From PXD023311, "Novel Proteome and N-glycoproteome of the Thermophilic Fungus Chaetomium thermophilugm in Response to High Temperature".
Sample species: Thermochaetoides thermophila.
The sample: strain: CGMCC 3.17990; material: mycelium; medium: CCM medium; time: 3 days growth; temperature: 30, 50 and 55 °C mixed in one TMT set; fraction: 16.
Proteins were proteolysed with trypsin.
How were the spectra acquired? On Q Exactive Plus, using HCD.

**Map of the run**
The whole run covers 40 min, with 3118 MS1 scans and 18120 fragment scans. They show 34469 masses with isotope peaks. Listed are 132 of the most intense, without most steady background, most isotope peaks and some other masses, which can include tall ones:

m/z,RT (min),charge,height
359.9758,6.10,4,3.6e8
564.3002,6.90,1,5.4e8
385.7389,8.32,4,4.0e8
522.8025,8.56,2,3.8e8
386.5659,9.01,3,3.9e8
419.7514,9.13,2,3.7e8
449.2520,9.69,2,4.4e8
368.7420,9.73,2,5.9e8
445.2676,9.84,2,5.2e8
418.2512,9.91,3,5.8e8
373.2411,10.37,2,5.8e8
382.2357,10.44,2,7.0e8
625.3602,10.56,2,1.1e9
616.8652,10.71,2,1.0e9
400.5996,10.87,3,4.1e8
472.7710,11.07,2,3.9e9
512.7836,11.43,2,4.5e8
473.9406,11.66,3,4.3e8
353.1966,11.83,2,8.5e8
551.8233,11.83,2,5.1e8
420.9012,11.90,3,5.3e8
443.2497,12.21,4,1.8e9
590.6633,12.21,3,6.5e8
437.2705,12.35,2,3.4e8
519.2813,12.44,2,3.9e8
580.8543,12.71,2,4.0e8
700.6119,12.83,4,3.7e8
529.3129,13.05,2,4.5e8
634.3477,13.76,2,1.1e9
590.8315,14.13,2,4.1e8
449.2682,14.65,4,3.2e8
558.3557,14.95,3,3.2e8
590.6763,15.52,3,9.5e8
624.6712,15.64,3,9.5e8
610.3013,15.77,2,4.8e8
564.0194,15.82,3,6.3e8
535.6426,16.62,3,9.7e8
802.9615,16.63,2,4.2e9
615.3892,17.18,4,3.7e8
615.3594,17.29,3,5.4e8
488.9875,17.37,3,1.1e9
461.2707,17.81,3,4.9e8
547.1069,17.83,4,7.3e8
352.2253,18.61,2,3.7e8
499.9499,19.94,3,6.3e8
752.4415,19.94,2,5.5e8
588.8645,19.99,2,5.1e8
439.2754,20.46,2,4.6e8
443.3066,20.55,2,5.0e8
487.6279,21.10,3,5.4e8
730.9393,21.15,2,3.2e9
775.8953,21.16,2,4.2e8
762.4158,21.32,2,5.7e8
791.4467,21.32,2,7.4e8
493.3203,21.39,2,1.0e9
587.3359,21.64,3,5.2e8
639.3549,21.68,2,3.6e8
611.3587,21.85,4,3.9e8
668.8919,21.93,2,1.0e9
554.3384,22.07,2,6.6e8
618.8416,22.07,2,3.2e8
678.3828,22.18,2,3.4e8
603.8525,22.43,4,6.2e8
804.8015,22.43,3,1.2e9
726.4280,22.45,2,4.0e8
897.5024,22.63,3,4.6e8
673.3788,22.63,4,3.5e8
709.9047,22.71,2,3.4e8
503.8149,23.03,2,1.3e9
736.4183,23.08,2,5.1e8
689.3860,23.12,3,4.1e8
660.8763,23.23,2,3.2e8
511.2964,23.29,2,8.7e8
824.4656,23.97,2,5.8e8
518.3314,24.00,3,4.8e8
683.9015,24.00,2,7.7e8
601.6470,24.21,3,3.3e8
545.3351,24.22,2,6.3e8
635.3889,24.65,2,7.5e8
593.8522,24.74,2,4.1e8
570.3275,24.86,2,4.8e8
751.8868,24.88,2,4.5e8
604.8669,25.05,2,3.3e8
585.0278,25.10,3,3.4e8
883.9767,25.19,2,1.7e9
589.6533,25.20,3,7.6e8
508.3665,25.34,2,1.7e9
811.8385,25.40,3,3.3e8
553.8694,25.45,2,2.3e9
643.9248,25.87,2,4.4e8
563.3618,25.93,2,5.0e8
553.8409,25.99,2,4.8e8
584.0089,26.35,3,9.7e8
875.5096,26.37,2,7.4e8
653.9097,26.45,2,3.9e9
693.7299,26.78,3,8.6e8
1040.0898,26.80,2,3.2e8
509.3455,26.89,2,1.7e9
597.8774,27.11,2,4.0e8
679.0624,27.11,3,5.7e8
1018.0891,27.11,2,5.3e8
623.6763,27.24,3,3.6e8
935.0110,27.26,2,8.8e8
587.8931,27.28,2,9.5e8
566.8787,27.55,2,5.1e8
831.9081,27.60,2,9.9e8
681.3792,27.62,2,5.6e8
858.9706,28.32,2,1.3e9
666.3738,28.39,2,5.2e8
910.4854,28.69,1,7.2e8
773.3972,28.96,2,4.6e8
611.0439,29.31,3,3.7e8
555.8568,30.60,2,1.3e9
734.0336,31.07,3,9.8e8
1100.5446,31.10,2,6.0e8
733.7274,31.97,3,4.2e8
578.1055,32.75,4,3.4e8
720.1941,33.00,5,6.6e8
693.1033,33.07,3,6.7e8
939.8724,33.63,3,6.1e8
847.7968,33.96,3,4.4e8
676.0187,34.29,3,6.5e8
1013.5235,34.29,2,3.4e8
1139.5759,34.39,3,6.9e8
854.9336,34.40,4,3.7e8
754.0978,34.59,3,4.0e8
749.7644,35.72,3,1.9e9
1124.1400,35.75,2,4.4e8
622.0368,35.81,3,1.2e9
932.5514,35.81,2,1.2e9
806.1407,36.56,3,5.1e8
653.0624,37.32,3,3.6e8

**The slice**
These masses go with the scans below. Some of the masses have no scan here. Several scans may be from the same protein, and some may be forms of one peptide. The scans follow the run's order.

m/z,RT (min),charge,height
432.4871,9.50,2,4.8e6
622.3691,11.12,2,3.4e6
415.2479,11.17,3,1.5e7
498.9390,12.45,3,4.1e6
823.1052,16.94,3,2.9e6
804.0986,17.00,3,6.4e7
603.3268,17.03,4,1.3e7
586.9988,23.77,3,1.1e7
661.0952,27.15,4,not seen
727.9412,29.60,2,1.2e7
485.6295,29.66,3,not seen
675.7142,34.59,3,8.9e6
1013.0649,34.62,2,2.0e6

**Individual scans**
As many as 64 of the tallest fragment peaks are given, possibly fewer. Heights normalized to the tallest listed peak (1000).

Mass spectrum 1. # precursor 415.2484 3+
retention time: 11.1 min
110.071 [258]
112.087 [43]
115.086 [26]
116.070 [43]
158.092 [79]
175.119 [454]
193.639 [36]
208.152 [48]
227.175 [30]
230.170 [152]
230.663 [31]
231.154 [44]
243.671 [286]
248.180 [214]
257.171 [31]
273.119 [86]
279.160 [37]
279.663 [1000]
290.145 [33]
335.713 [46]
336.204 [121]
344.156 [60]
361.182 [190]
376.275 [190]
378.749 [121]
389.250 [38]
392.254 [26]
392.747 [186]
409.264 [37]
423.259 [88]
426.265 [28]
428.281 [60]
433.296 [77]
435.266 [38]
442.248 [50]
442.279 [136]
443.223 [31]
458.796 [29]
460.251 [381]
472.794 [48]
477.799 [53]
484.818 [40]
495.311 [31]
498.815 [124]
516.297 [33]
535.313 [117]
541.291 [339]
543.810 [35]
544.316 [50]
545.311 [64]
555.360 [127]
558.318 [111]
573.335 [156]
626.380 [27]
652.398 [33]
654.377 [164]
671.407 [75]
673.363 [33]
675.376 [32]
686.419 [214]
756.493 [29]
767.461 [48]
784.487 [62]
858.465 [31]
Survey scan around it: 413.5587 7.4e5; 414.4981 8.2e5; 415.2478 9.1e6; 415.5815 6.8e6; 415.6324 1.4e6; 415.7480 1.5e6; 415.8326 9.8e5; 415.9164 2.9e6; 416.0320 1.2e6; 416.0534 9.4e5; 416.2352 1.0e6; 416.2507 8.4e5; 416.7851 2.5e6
Peptide candidates:
1) (tmt)-RGDIIVADR (firm)
Peak identities: 279.663 is b3++; 175.119 is y1+; 460.251 is y4+; 541.291 is b3-NH3+; 686.419 is y6+; 361.182 is y3+; 392.747 is b5++; 654.377 is b4-NH3+; 573.335 is y5+; 230.170 is intact tag; 442.279 is b6++; 336.204 is b4++; 535.313 is b8++; 558.318 is b3+; 273.119 is y2-NH3+; 158.092 is y1-NH3+; 671.407 is b4+; 784.487 is b5+; 344.156 is y3-NH3+; 477.799 is b7++; 767.461 is b5-NH3+; 112.087 is immonium R-NH3; 193.639 is b1++; 290.145 is y2+; 443.223 is y4-NH3+; 858.465 is y8+; 227.175 is int. II; 756.493 is a5+; 426.265 is b2-NH3+

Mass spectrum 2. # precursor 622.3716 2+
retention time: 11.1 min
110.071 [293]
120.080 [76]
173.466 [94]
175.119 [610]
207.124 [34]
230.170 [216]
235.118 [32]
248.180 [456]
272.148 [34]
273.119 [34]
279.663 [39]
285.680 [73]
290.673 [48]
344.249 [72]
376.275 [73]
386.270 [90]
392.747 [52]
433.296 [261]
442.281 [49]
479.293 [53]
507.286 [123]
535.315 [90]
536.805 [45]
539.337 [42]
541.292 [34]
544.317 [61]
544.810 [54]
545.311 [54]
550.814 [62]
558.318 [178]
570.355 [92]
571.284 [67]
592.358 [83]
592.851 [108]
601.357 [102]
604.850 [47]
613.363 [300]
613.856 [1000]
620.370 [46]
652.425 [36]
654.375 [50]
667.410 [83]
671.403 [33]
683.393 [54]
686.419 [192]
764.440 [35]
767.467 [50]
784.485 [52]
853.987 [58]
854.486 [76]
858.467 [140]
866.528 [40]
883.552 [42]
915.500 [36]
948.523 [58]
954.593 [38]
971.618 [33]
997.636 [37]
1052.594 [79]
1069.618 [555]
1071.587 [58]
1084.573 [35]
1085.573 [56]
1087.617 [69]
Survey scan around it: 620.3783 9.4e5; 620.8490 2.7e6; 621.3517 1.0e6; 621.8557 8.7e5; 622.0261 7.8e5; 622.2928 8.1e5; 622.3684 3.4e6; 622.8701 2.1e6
The same neutral mass as scan 1, at another charge and at about the same time. The peaks in common include that scan's b4+, b5+, b5++, b6++, b8++, y1+, y6+ and y8+.
Peptide candidates:
1) (tmt)-RGDIIVADR (good)
Peak identities: 613.856 is parent-NH3++; 175.119 is y1+; 1069.618 is b8+; 613.363 is parent-H2O++; 230.170 is intact tag; 686.419 is y6+; 558.318 is b3+; 858.467 is y8+; 535.315 is b8++; 386.270 is b1+; 1052.594 is b8-NH3+; 392.747 is b5++; 784.485 is b5+; 767.467 is b5-NH3+; 654.375 is b4-NH3+; 442.281 is b6++; 883.552 is b6+; 866.528 is b6-NH3+; 954.593 is b7+; 541.292 is b3-NH3+; 273.119 is y2-NH3+; 671.403 is b4+

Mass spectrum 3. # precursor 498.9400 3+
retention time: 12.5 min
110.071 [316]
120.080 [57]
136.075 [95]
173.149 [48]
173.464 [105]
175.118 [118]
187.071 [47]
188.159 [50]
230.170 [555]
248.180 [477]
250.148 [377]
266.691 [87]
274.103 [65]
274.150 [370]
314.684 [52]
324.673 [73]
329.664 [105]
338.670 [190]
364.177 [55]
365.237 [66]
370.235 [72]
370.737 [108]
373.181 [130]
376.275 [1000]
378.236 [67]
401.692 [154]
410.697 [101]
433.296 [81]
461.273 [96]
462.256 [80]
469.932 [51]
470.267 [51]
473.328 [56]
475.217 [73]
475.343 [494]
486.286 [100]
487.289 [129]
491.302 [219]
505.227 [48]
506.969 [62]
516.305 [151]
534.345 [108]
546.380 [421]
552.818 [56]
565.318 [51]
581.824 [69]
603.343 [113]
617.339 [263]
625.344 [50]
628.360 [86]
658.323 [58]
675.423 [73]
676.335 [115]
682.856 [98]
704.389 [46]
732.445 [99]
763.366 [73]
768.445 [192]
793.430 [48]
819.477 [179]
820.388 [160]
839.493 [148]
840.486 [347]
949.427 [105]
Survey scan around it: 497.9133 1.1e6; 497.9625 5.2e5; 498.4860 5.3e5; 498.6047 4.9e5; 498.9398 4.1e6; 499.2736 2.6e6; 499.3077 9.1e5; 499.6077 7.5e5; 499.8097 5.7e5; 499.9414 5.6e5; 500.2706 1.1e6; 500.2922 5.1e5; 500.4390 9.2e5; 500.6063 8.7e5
Peptide candidates:
1) (tmt)-TSDEASEAVK(tmt) (tentative)
Peak identities: 376.275 is y1+; 230.170 is intact tag; 475.343 is y2+; 546.380 is y3+; 820.388 is b6+; 949.427 is b7+; 675.423 is y4+

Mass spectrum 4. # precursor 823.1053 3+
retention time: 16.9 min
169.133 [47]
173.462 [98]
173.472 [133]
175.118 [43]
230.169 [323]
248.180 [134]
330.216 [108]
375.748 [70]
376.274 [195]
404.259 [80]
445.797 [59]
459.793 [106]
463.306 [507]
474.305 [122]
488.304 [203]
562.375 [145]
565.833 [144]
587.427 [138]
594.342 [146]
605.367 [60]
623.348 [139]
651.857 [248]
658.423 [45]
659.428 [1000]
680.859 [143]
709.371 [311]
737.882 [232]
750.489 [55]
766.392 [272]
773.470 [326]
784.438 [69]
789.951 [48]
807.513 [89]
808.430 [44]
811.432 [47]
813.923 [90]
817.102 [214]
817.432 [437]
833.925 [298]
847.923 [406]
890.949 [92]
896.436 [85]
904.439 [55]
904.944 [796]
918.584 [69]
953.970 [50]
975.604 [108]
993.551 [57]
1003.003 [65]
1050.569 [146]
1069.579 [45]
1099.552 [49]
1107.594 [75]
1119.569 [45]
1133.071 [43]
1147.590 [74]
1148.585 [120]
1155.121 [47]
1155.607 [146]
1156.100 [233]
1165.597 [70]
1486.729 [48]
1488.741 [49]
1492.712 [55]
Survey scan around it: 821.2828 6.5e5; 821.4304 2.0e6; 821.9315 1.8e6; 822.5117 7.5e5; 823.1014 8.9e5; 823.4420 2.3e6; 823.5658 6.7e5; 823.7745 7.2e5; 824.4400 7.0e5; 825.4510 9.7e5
Peptide candidates:
1) (tmt)-K(tmt)YPAPDD(cam)DGGYNPVSK(tmt) (speculative)
2) (tmt)-K(tmt)YPAPD(cam)DDGGYNPVSK(tmt) (speculative)
Peak identities for the leading candidate: 659.428 is y4+; 904.944 is b12++; 463.306 is y2+; 817.432 is parent-NH3+++; 847.923 is b11++; 773.470 is y5+; 230.169 is intact tag; 709.371 is b8++; 766.392 is b10++; 651.857 is b7++; 737.882 is b9++; 817.102 is parent-H2O+++; 376.274 is y1+; 1050.569 is y8+; 562.375 is y3+; 565.833 is b6++; 587.427 is b1+; 1148.585 is y9-NH3+; 330.216 is y4++; 459.793 is b4++; 896.436 is b12-NH3++; 1147.590 is y9-H2O+; 375.748 is b2++; 1165.597 is y9+; 918.584 is b4+; 1003.003 is b14++; 993.551 is y7+; 750.489 is b2+

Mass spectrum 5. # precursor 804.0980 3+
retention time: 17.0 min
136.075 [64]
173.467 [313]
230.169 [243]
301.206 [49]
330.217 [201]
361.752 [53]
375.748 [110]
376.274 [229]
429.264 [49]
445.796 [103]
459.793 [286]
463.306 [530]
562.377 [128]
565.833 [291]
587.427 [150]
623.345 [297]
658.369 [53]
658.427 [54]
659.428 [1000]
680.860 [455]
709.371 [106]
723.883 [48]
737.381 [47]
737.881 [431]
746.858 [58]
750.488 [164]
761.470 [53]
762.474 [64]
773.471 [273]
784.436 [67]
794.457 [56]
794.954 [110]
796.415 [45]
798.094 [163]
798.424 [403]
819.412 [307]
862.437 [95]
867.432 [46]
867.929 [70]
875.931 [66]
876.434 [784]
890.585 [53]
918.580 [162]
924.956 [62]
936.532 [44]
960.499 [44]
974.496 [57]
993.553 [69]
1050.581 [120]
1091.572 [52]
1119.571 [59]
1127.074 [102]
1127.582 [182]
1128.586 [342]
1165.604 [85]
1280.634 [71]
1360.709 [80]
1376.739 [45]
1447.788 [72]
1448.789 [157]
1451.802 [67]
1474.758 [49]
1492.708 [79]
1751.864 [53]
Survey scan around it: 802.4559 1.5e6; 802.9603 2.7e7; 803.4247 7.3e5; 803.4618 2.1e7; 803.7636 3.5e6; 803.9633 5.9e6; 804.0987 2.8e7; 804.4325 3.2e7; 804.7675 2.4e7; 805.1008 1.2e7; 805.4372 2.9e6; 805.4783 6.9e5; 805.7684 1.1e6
Peptide candidates:
1) (tmt)-K(tmt)YPAPDDDGGYNPVSK(tmt) (firm)
Peak identities: 659.428 is y4+; 876.434 is b12++; 463.306 is y2+; 680.860 is b8++; 737.881 is b10++; 798.424 is parent-NH3+++; 819.412 is b11++; 623.345 is b7++; 565.833 is b6++; 459.793 is b4++; 773.471 is y5+; 230.169 is intact tag; 376.274 is y1+; 330.217 is y4++; 750.488 is b2+; 798.094 is parent-H2O+++; 918.580 is b4+; 587.427 is b1+; 562.377 is y3+; 1050.581 is y8+; 375.748 is b2++; 709.371 is b9++; 1165.604 is y9+; 1360.709 is b8+; 1492.708 is y12+; 1280.634 is y10+; 867.929 is b12-NH3++; 993.553 is y7+; 136.075 is immonium Y; 924.956 is b13++; 746.858 is y12++; 974.496 is b14++; 890.585 is a4+; 1751.864 is b12+; 1474.758 is b10+; 867.432 is b12-H2O++; 936.532 is y6+

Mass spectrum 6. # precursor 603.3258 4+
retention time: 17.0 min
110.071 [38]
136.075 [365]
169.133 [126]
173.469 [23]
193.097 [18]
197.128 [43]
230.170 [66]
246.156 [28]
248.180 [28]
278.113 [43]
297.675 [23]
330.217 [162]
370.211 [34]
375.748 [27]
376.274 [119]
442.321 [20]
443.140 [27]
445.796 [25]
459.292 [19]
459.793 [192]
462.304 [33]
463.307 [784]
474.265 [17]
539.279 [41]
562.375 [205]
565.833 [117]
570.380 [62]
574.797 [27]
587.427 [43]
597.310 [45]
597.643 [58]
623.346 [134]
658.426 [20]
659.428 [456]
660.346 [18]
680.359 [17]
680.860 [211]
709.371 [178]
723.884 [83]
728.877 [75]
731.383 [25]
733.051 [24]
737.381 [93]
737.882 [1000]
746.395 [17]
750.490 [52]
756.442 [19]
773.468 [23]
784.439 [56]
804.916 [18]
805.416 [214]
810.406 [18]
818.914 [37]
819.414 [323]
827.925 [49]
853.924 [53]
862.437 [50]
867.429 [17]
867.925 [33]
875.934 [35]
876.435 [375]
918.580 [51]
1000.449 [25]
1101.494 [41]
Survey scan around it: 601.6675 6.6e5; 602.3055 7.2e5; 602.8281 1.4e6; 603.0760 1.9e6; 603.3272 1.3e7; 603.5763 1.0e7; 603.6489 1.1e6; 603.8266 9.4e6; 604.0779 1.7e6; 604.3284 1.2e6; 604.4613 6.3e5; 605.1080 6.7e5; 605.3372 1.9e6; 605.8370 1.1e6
Same neutral mass as scan 5, at another charge and at about the same time. Recurring here: that scan's b11++, b12++, y1+, y2+, y3+, y4+, y4++ and y5+.
Peptide candidates:
1) (tmt)-K(tmt)YPAPDDDGGYNPVSK(tmt) (firm)
Peak identities: 737.882 is b10++; 463.307 is y2+; 659.428 is y4+; 876.435 is b12++; 136.075 is immonium Y; 819.414 is b11++; 680.860 is b8++; 562.375 is y3+; 459.793 is b4++; 709.371 is b9++; 330.217 is y4++; 623.346 is b7++; 169.133 is int. PV-CO; 376.274 is y1+; 565.833 is b6++; 728.877 is b10-H2O++; 230.170 is intact tag; 750.490 is b2+; 918.580 is b4+; 587.427 is b1+; 278.113 is int. YN; 197.128 is int. PV; 867.925 is b12-NH3++; 375.748 is b2++; 443.140 is int. PDDD; 574.797 is y9-NH3++; 773.468 is y5+; 756.442 is y5-NH3+; 810.406 is b11-H2O++; 867.429 is b12-H2O++

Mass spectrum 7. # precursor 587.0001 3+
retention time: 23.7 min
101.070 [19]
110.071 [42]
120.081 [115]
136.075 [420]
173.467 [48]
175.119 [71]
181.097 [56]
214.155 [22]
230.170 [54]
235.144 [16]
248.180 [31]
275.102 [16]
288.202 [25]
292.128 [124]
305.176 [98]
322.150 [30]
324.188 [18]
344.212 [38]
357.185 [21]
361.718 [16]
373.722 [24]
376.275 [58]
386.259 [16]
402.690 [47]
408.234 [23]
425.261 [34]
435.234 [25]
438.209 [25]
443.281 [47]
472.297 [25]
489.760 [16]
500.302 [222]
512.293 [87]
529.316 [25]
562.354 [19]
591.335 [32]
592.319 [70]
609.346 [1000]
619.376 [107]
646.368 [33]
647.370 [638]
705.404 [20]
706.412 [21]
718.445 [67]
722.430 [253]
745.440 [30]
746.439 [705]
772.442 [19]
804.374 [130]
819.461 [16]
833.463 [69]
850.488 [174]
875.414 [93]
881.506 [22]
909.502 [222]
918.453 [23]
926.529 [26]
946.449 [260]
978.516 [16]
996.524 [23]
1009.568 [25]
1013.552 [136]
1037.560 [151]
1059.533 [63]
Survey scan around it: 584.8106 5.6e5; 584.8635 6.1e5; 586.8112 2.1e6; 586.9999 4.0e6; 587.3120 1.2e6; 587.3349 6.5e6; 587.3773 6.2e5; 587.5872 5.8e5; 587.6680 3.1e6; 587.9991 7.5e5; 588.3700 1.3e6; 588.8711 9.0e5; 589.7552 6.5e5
Peptide candidates:
1) (tmt)-NVGFVYQLPSHIR (firm)
Peak identities: 609.346 is y5+; 746.439 is b5+; 647.370 is b4+; 136.075 is immonium Y; 722.430 is y6+; 500.302 is b3+; 909.502 is b6+; 850.488 is y7+; 1037.560 is b7+; 1013.552 is y8+; 292.128 is int. YQ; 120.081 is immonium F; 619.376 is a4+; 305.176 is y5++; 512.293 is y4+; 175.119 is y1+; 592.319 is y5-NH3+; 833.463 is y7-NH3+; 718.445 is a5+; 230.170 is intact tag; 443.281 is b2+; 110.071 is immonium H; 344.212 is b1+; 425.261 is y3+; 591.335 is y5-H2O+; 322.150 is int. PSH; 288.202 is y2+; 435.234 is int. LPSH; 1009.568 is a7+; 996.524 is y8-NH3+; 408.234 is y3-NH3+; 881.506 is a6+; 705.404 is y6-NH3+; 101.070 is immonium Q; 361.718 is y6++

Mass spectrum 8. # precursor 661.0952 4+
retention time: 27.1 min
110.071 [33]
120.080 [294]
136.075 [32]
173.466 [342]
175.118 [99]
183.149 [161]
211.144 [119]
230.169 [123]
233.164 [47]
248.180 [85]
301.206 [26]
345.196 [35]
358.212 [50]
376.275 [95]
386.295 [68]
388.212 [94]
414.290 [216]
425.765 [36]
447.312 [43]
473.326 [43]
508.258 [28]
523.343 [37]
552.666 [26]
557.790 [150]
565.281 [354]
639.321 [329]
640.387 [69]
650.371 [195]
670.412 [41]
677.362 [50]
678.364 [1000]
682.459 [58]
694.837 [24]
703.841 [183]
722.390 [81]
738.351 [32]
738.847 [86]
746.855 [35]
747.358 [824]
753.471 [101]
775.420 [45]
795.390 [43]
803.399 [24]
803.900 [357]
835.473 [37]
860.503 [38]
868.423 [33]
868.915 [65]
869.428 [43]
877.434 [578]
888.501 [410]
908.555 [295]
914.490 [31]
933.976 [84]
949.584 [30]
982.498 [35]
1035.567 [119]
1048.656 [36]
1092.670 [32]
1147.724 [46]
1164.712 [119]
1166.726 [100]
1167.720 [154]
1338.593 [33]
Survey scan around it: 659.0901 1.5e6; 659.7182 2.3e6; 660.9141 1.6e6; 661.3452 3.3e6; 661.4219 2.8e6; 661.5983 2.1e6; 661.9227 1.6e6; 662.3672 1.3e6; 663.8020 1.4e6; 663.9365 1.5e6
Peptide candidates:
1) (tmt)-DYGIPIFLSEYGC(cam)NHNK(tmt)R (firm)
Peak identities: 678.364 is b4+; 747.358 is y10++; 877.434 is y12++; 888.501 is b6+; 803.900 is y11++; 565.281 is b3+; 639.321 is y8++; 120.080 is immonium F; 650.371 is a4+; 703.841 is y9++; 183.149 is int. IP-CO; 557.790 is y7++; 230.169 is intact tag; 211.144 is int. IP; 1035.567 is b7+; 175.118 is y1+; 738.847 is y10-NH3++; 933.976 is y13++; 868.915 is y12-NH3++; 358.212 is int. PIF; 775.420 is b5+; 795.390 is y11-NH3++; 860.503 is a6+; 982.498 is y14++; 345.196 is b1+; 110.071 is immonium H; 868.423 is y12-H2O++; 136.075 is immonium Y; 738.351 is y10-H2O++; 508.258 is b2+; 694.837 is y9-H2O++

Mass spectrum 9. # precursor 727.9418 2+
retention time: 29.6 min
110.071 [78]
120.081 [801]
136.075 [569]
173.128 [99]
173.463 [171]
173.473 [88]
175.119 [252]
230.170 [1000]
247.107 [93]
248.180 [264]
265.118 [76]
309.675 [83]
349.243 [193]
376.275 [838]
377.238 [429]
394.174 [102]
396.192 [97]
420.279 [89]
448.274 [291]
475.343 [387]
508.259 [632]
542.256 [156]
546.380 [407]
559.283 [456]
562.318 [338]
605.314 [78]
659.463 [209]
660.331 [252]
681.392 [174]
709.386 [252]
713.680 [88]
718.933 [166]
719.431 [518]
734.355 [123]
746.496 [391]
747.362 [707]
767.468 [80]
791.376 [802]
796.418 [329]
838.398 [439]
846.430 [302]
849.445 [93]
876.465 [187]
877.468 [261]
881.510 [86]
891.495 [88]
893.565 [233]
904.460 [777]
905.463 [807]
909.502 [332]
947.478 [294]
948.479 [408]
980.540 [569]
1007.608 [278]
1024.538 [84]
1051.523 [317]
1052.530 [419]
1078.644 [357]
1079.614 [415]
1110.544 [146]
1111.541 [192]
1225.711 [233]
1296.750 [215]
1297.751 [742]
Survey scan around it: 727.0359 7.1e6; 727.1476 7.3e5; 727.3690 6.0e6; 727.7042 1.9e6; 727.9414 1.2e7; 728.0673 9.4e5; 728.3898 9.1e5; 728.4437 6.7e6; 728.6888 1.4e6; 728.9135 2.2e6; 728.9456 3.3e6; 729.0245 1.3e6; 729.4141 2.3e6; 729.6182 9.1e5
Peptide candidates:
1) (tmt)-FANFSLAVK(tmt) (firm)
Peak identities: 230.170 is intact tag; 376.275 is y1+; 120.081 is immonium F; 980.540 is b7+; 719.431 is parent-NH3++; 377.238 is b1+; 1079.614 is b8+; 546.380 is y3+; 746.496 is y5+; 475.343 is y2+; 1078.644 is y8+; 562.318 is b3+; 909.502 is b6+; 796.418 is b5+; 448.274 is b2+; 1007.608 is y7+; 709.386 is b4+; 893.565 is y6+; 659.463 is y4+; 349.243 is a1+; 681.392 is a4+; 718.933 is parent-H2O++; 420.279 is a2+; 891.495 is b6-H2O+; 881.510 is a6+

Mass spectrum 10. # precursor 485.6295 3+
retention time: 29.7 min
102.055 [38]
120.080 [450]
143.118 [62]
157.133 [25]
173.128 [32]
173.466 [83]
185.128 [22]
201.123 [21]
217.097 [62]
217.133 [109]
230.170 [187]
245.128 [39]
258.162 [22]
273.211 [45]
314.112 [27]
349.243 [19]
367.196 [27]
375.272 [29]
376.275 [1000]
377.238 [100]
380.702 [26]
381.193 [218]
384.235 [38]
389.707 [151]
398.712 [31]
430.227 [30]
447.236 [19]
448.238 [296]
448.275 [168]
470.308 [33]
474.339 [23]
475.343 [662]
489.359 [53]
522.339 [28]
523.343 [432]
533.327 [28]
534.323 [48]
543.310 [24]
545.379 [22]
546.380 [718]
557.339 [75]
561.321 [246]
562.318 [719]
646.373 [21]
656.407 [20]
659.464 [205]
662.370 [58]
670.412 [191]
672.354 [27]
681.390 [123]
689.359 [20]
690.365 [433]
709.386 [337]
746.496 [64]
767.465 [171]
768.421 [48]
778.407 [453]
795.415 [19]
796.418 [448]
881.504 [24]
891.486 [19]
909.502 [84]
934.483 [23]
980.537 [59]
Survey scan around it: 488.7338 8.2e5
Same neutral mass as scan 9, in a different charge state and at about the same time. Recurring here: scan 9's b5+, b6+, b7+, y1+, y2+, y3+, y4+ and y5+.
Peptide candidates:
1) (tmt)-FANFSLAVK(tmt) (firm)
Peak identities: 376.275 is y1+; 562.318 is b3+; 546.380 is y3+; 475.343 is y2+; 778.407 is b5-H2O+; 120.080 is immonium F; 796.418 is b5+; 709.386 is b4+; 659.464 is y4+; 230.170 is intact tag; 448.275 is b2+; 681.390 is a4+; 377.238 is b1+; 909.502 is b6+; 746.496 is y5+; 980.537 is b7+; 534.323 is a3+; 768.421 is a5+; 173.128 is int. SL-CO; 157.133 is int. LA-CO; 881.504 is a6+; 185.128 is int. LA; 201.123 is int. SL; 349.243 is a1+; 891.486 is b6-H2O+

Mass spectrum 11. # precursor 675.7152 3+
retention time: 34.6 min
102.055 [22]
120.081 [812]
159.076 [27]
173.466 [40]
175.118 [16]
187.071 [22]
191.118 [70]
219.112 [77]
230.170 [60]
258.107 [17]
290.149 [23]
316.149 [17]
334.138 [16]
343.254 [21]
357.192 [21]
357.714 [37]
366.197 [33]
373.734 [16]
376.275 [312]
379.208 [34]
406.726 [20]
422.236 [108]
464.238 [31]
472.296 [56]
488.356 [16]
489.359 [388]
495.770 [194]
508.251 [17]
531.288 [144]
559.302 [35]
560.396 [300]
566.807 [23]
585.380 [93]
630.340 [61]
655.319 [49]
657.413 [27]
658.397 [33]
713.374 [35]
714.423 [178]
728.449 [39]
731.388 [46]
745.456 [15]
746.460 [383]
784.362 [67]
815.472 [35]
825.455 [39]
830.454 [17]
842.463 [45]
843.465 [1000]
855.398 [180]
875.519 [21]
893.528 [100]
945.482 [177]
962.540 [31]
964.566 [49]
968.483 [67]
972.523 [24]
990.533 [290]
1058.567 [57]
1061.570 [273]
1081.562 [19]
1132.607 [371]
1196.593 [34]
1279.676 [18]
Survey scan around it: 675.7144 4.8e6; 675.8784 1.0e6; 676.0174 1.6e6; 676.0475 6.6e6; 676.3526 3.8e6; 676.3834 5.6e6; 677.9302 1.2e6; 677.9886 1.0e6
Peptide candidates:
1) (tmt)-IELEEFAAFAN(deam)ALK(tmt) (firm)
Peak identities: 843.465 is b5+; 120.081 is immonium F; 489.359 is y2+; 746.460 is y5+; 1132.607 is b8+; 376.275 is y1+; 560.396 is y3+; 990.533 is b6+; 1061.570 is b7+; 714.423 is b4+; 893.528 is y6+; 585.380 is b3+; 219.112 is int. FA; 191.118 is int. FA-CO; 230.170 is intact tag; 472.296 is b2+; 964.566 is y7+; 825.455 is b5-H2O+; 815.472 is a5+; 658.397 is y4-NH3+; 962.540 is a6+; 159.076 is int. AN(deam)-CO; 657.413 is y4-H2O+; 972.523 is b6-H2O+; 290.149 is int. FAA; 187.071 is int. AN(deam); 102.055 is immonium E; 343.254 is b1+; 1279.676 is b9+; 258.107 is int. AN(deam)A; 334.138 is int. FAN(deam); 373.734 is y5++

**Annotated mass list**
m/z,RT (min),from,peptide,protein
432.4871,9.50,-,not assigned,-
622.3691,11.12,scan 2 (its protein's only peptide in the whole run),(tmt)-RGDIIVADR,serine C-palmitoyltransferase (G0S2L1) (rests on one peptide)
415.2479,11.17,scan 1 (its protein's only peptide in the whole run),(tmt)-RGDIIVADR,serine C-palmitoyltransferase (G0S2L1) (rests on one peptide)
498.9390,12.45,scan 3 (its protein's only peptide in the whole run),(tmt)-TSDEASEAVK(tmt) (uncertain),"Tetratricopeptide repeat domain-containing protein (G0S484), if the peptide is right (rests on one peptide)"
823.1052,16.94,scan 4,(tmt)-K(tmt)YPAPDD(cam)DGGYNPVSK(tmt) (only a guess),"1,3-beta-glucanosyltransferase (G0S6S8), if the peptide is right"
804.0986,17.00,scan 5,(tmt)-K(tmt)YPAPDDDGGYNPVSK(tmt),"1,3-beta-glucanosyltransferase (G0S6S8)"
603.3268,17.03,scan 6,(tmt)-K(tmt)YPAPDDDGGYNPVSK(tmt),"1,3-beta-glucanosyltransferase (G0S6S8)"
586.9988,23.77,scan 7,(tmt)-NVGFVYQLPSHIR,Protein kinase domain-containing protein (G0S7N3)
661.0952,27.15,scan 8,(tmt)-DYGIPIFLSEYGC(cam)NHNK(tmt)R,"1,3-beta-glucanosyltransferase (G0S6S8)"
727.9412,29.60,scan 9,(tmt)-FANFSLAVK(tmt),Protein kinase domain-containing protein (G0S7N3)
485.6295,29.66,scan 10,(tmt)-FANFSLAVK(tmt),Protein kinase domain-containing protein (G0S7N3)
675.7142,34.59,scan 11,(tmt)-IELEEFAAFAN(deam)ALK(tmt),"1,3-beta-glucanosyltransferase (G0S6S8)"
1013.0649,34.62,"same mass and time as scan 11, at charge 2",(tmt)-IELEEFAAFAN(deam)ALK(tmt),"1,3-beta-glucanosyltransferase (G0S6S8)"

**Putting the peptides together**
- Scans 5, 6, 8 and 11: 3 peptides of 1,3-beta-glucanosyltransferase (CTHT_0035460, G0S6S8, Chaetomium thermophilum). These scans cover residues 255-272 and 324-353 of its 453 residues. Scan 4 may belong here too.
- Scans 7, 9 and 10: 2 peptides of Protein kinase domain-containing protein (CTHT_0036940, G0S7N3, Chaetomium thermophilum). These scans cover residues 240-248 and 346-358 of its 676 residues.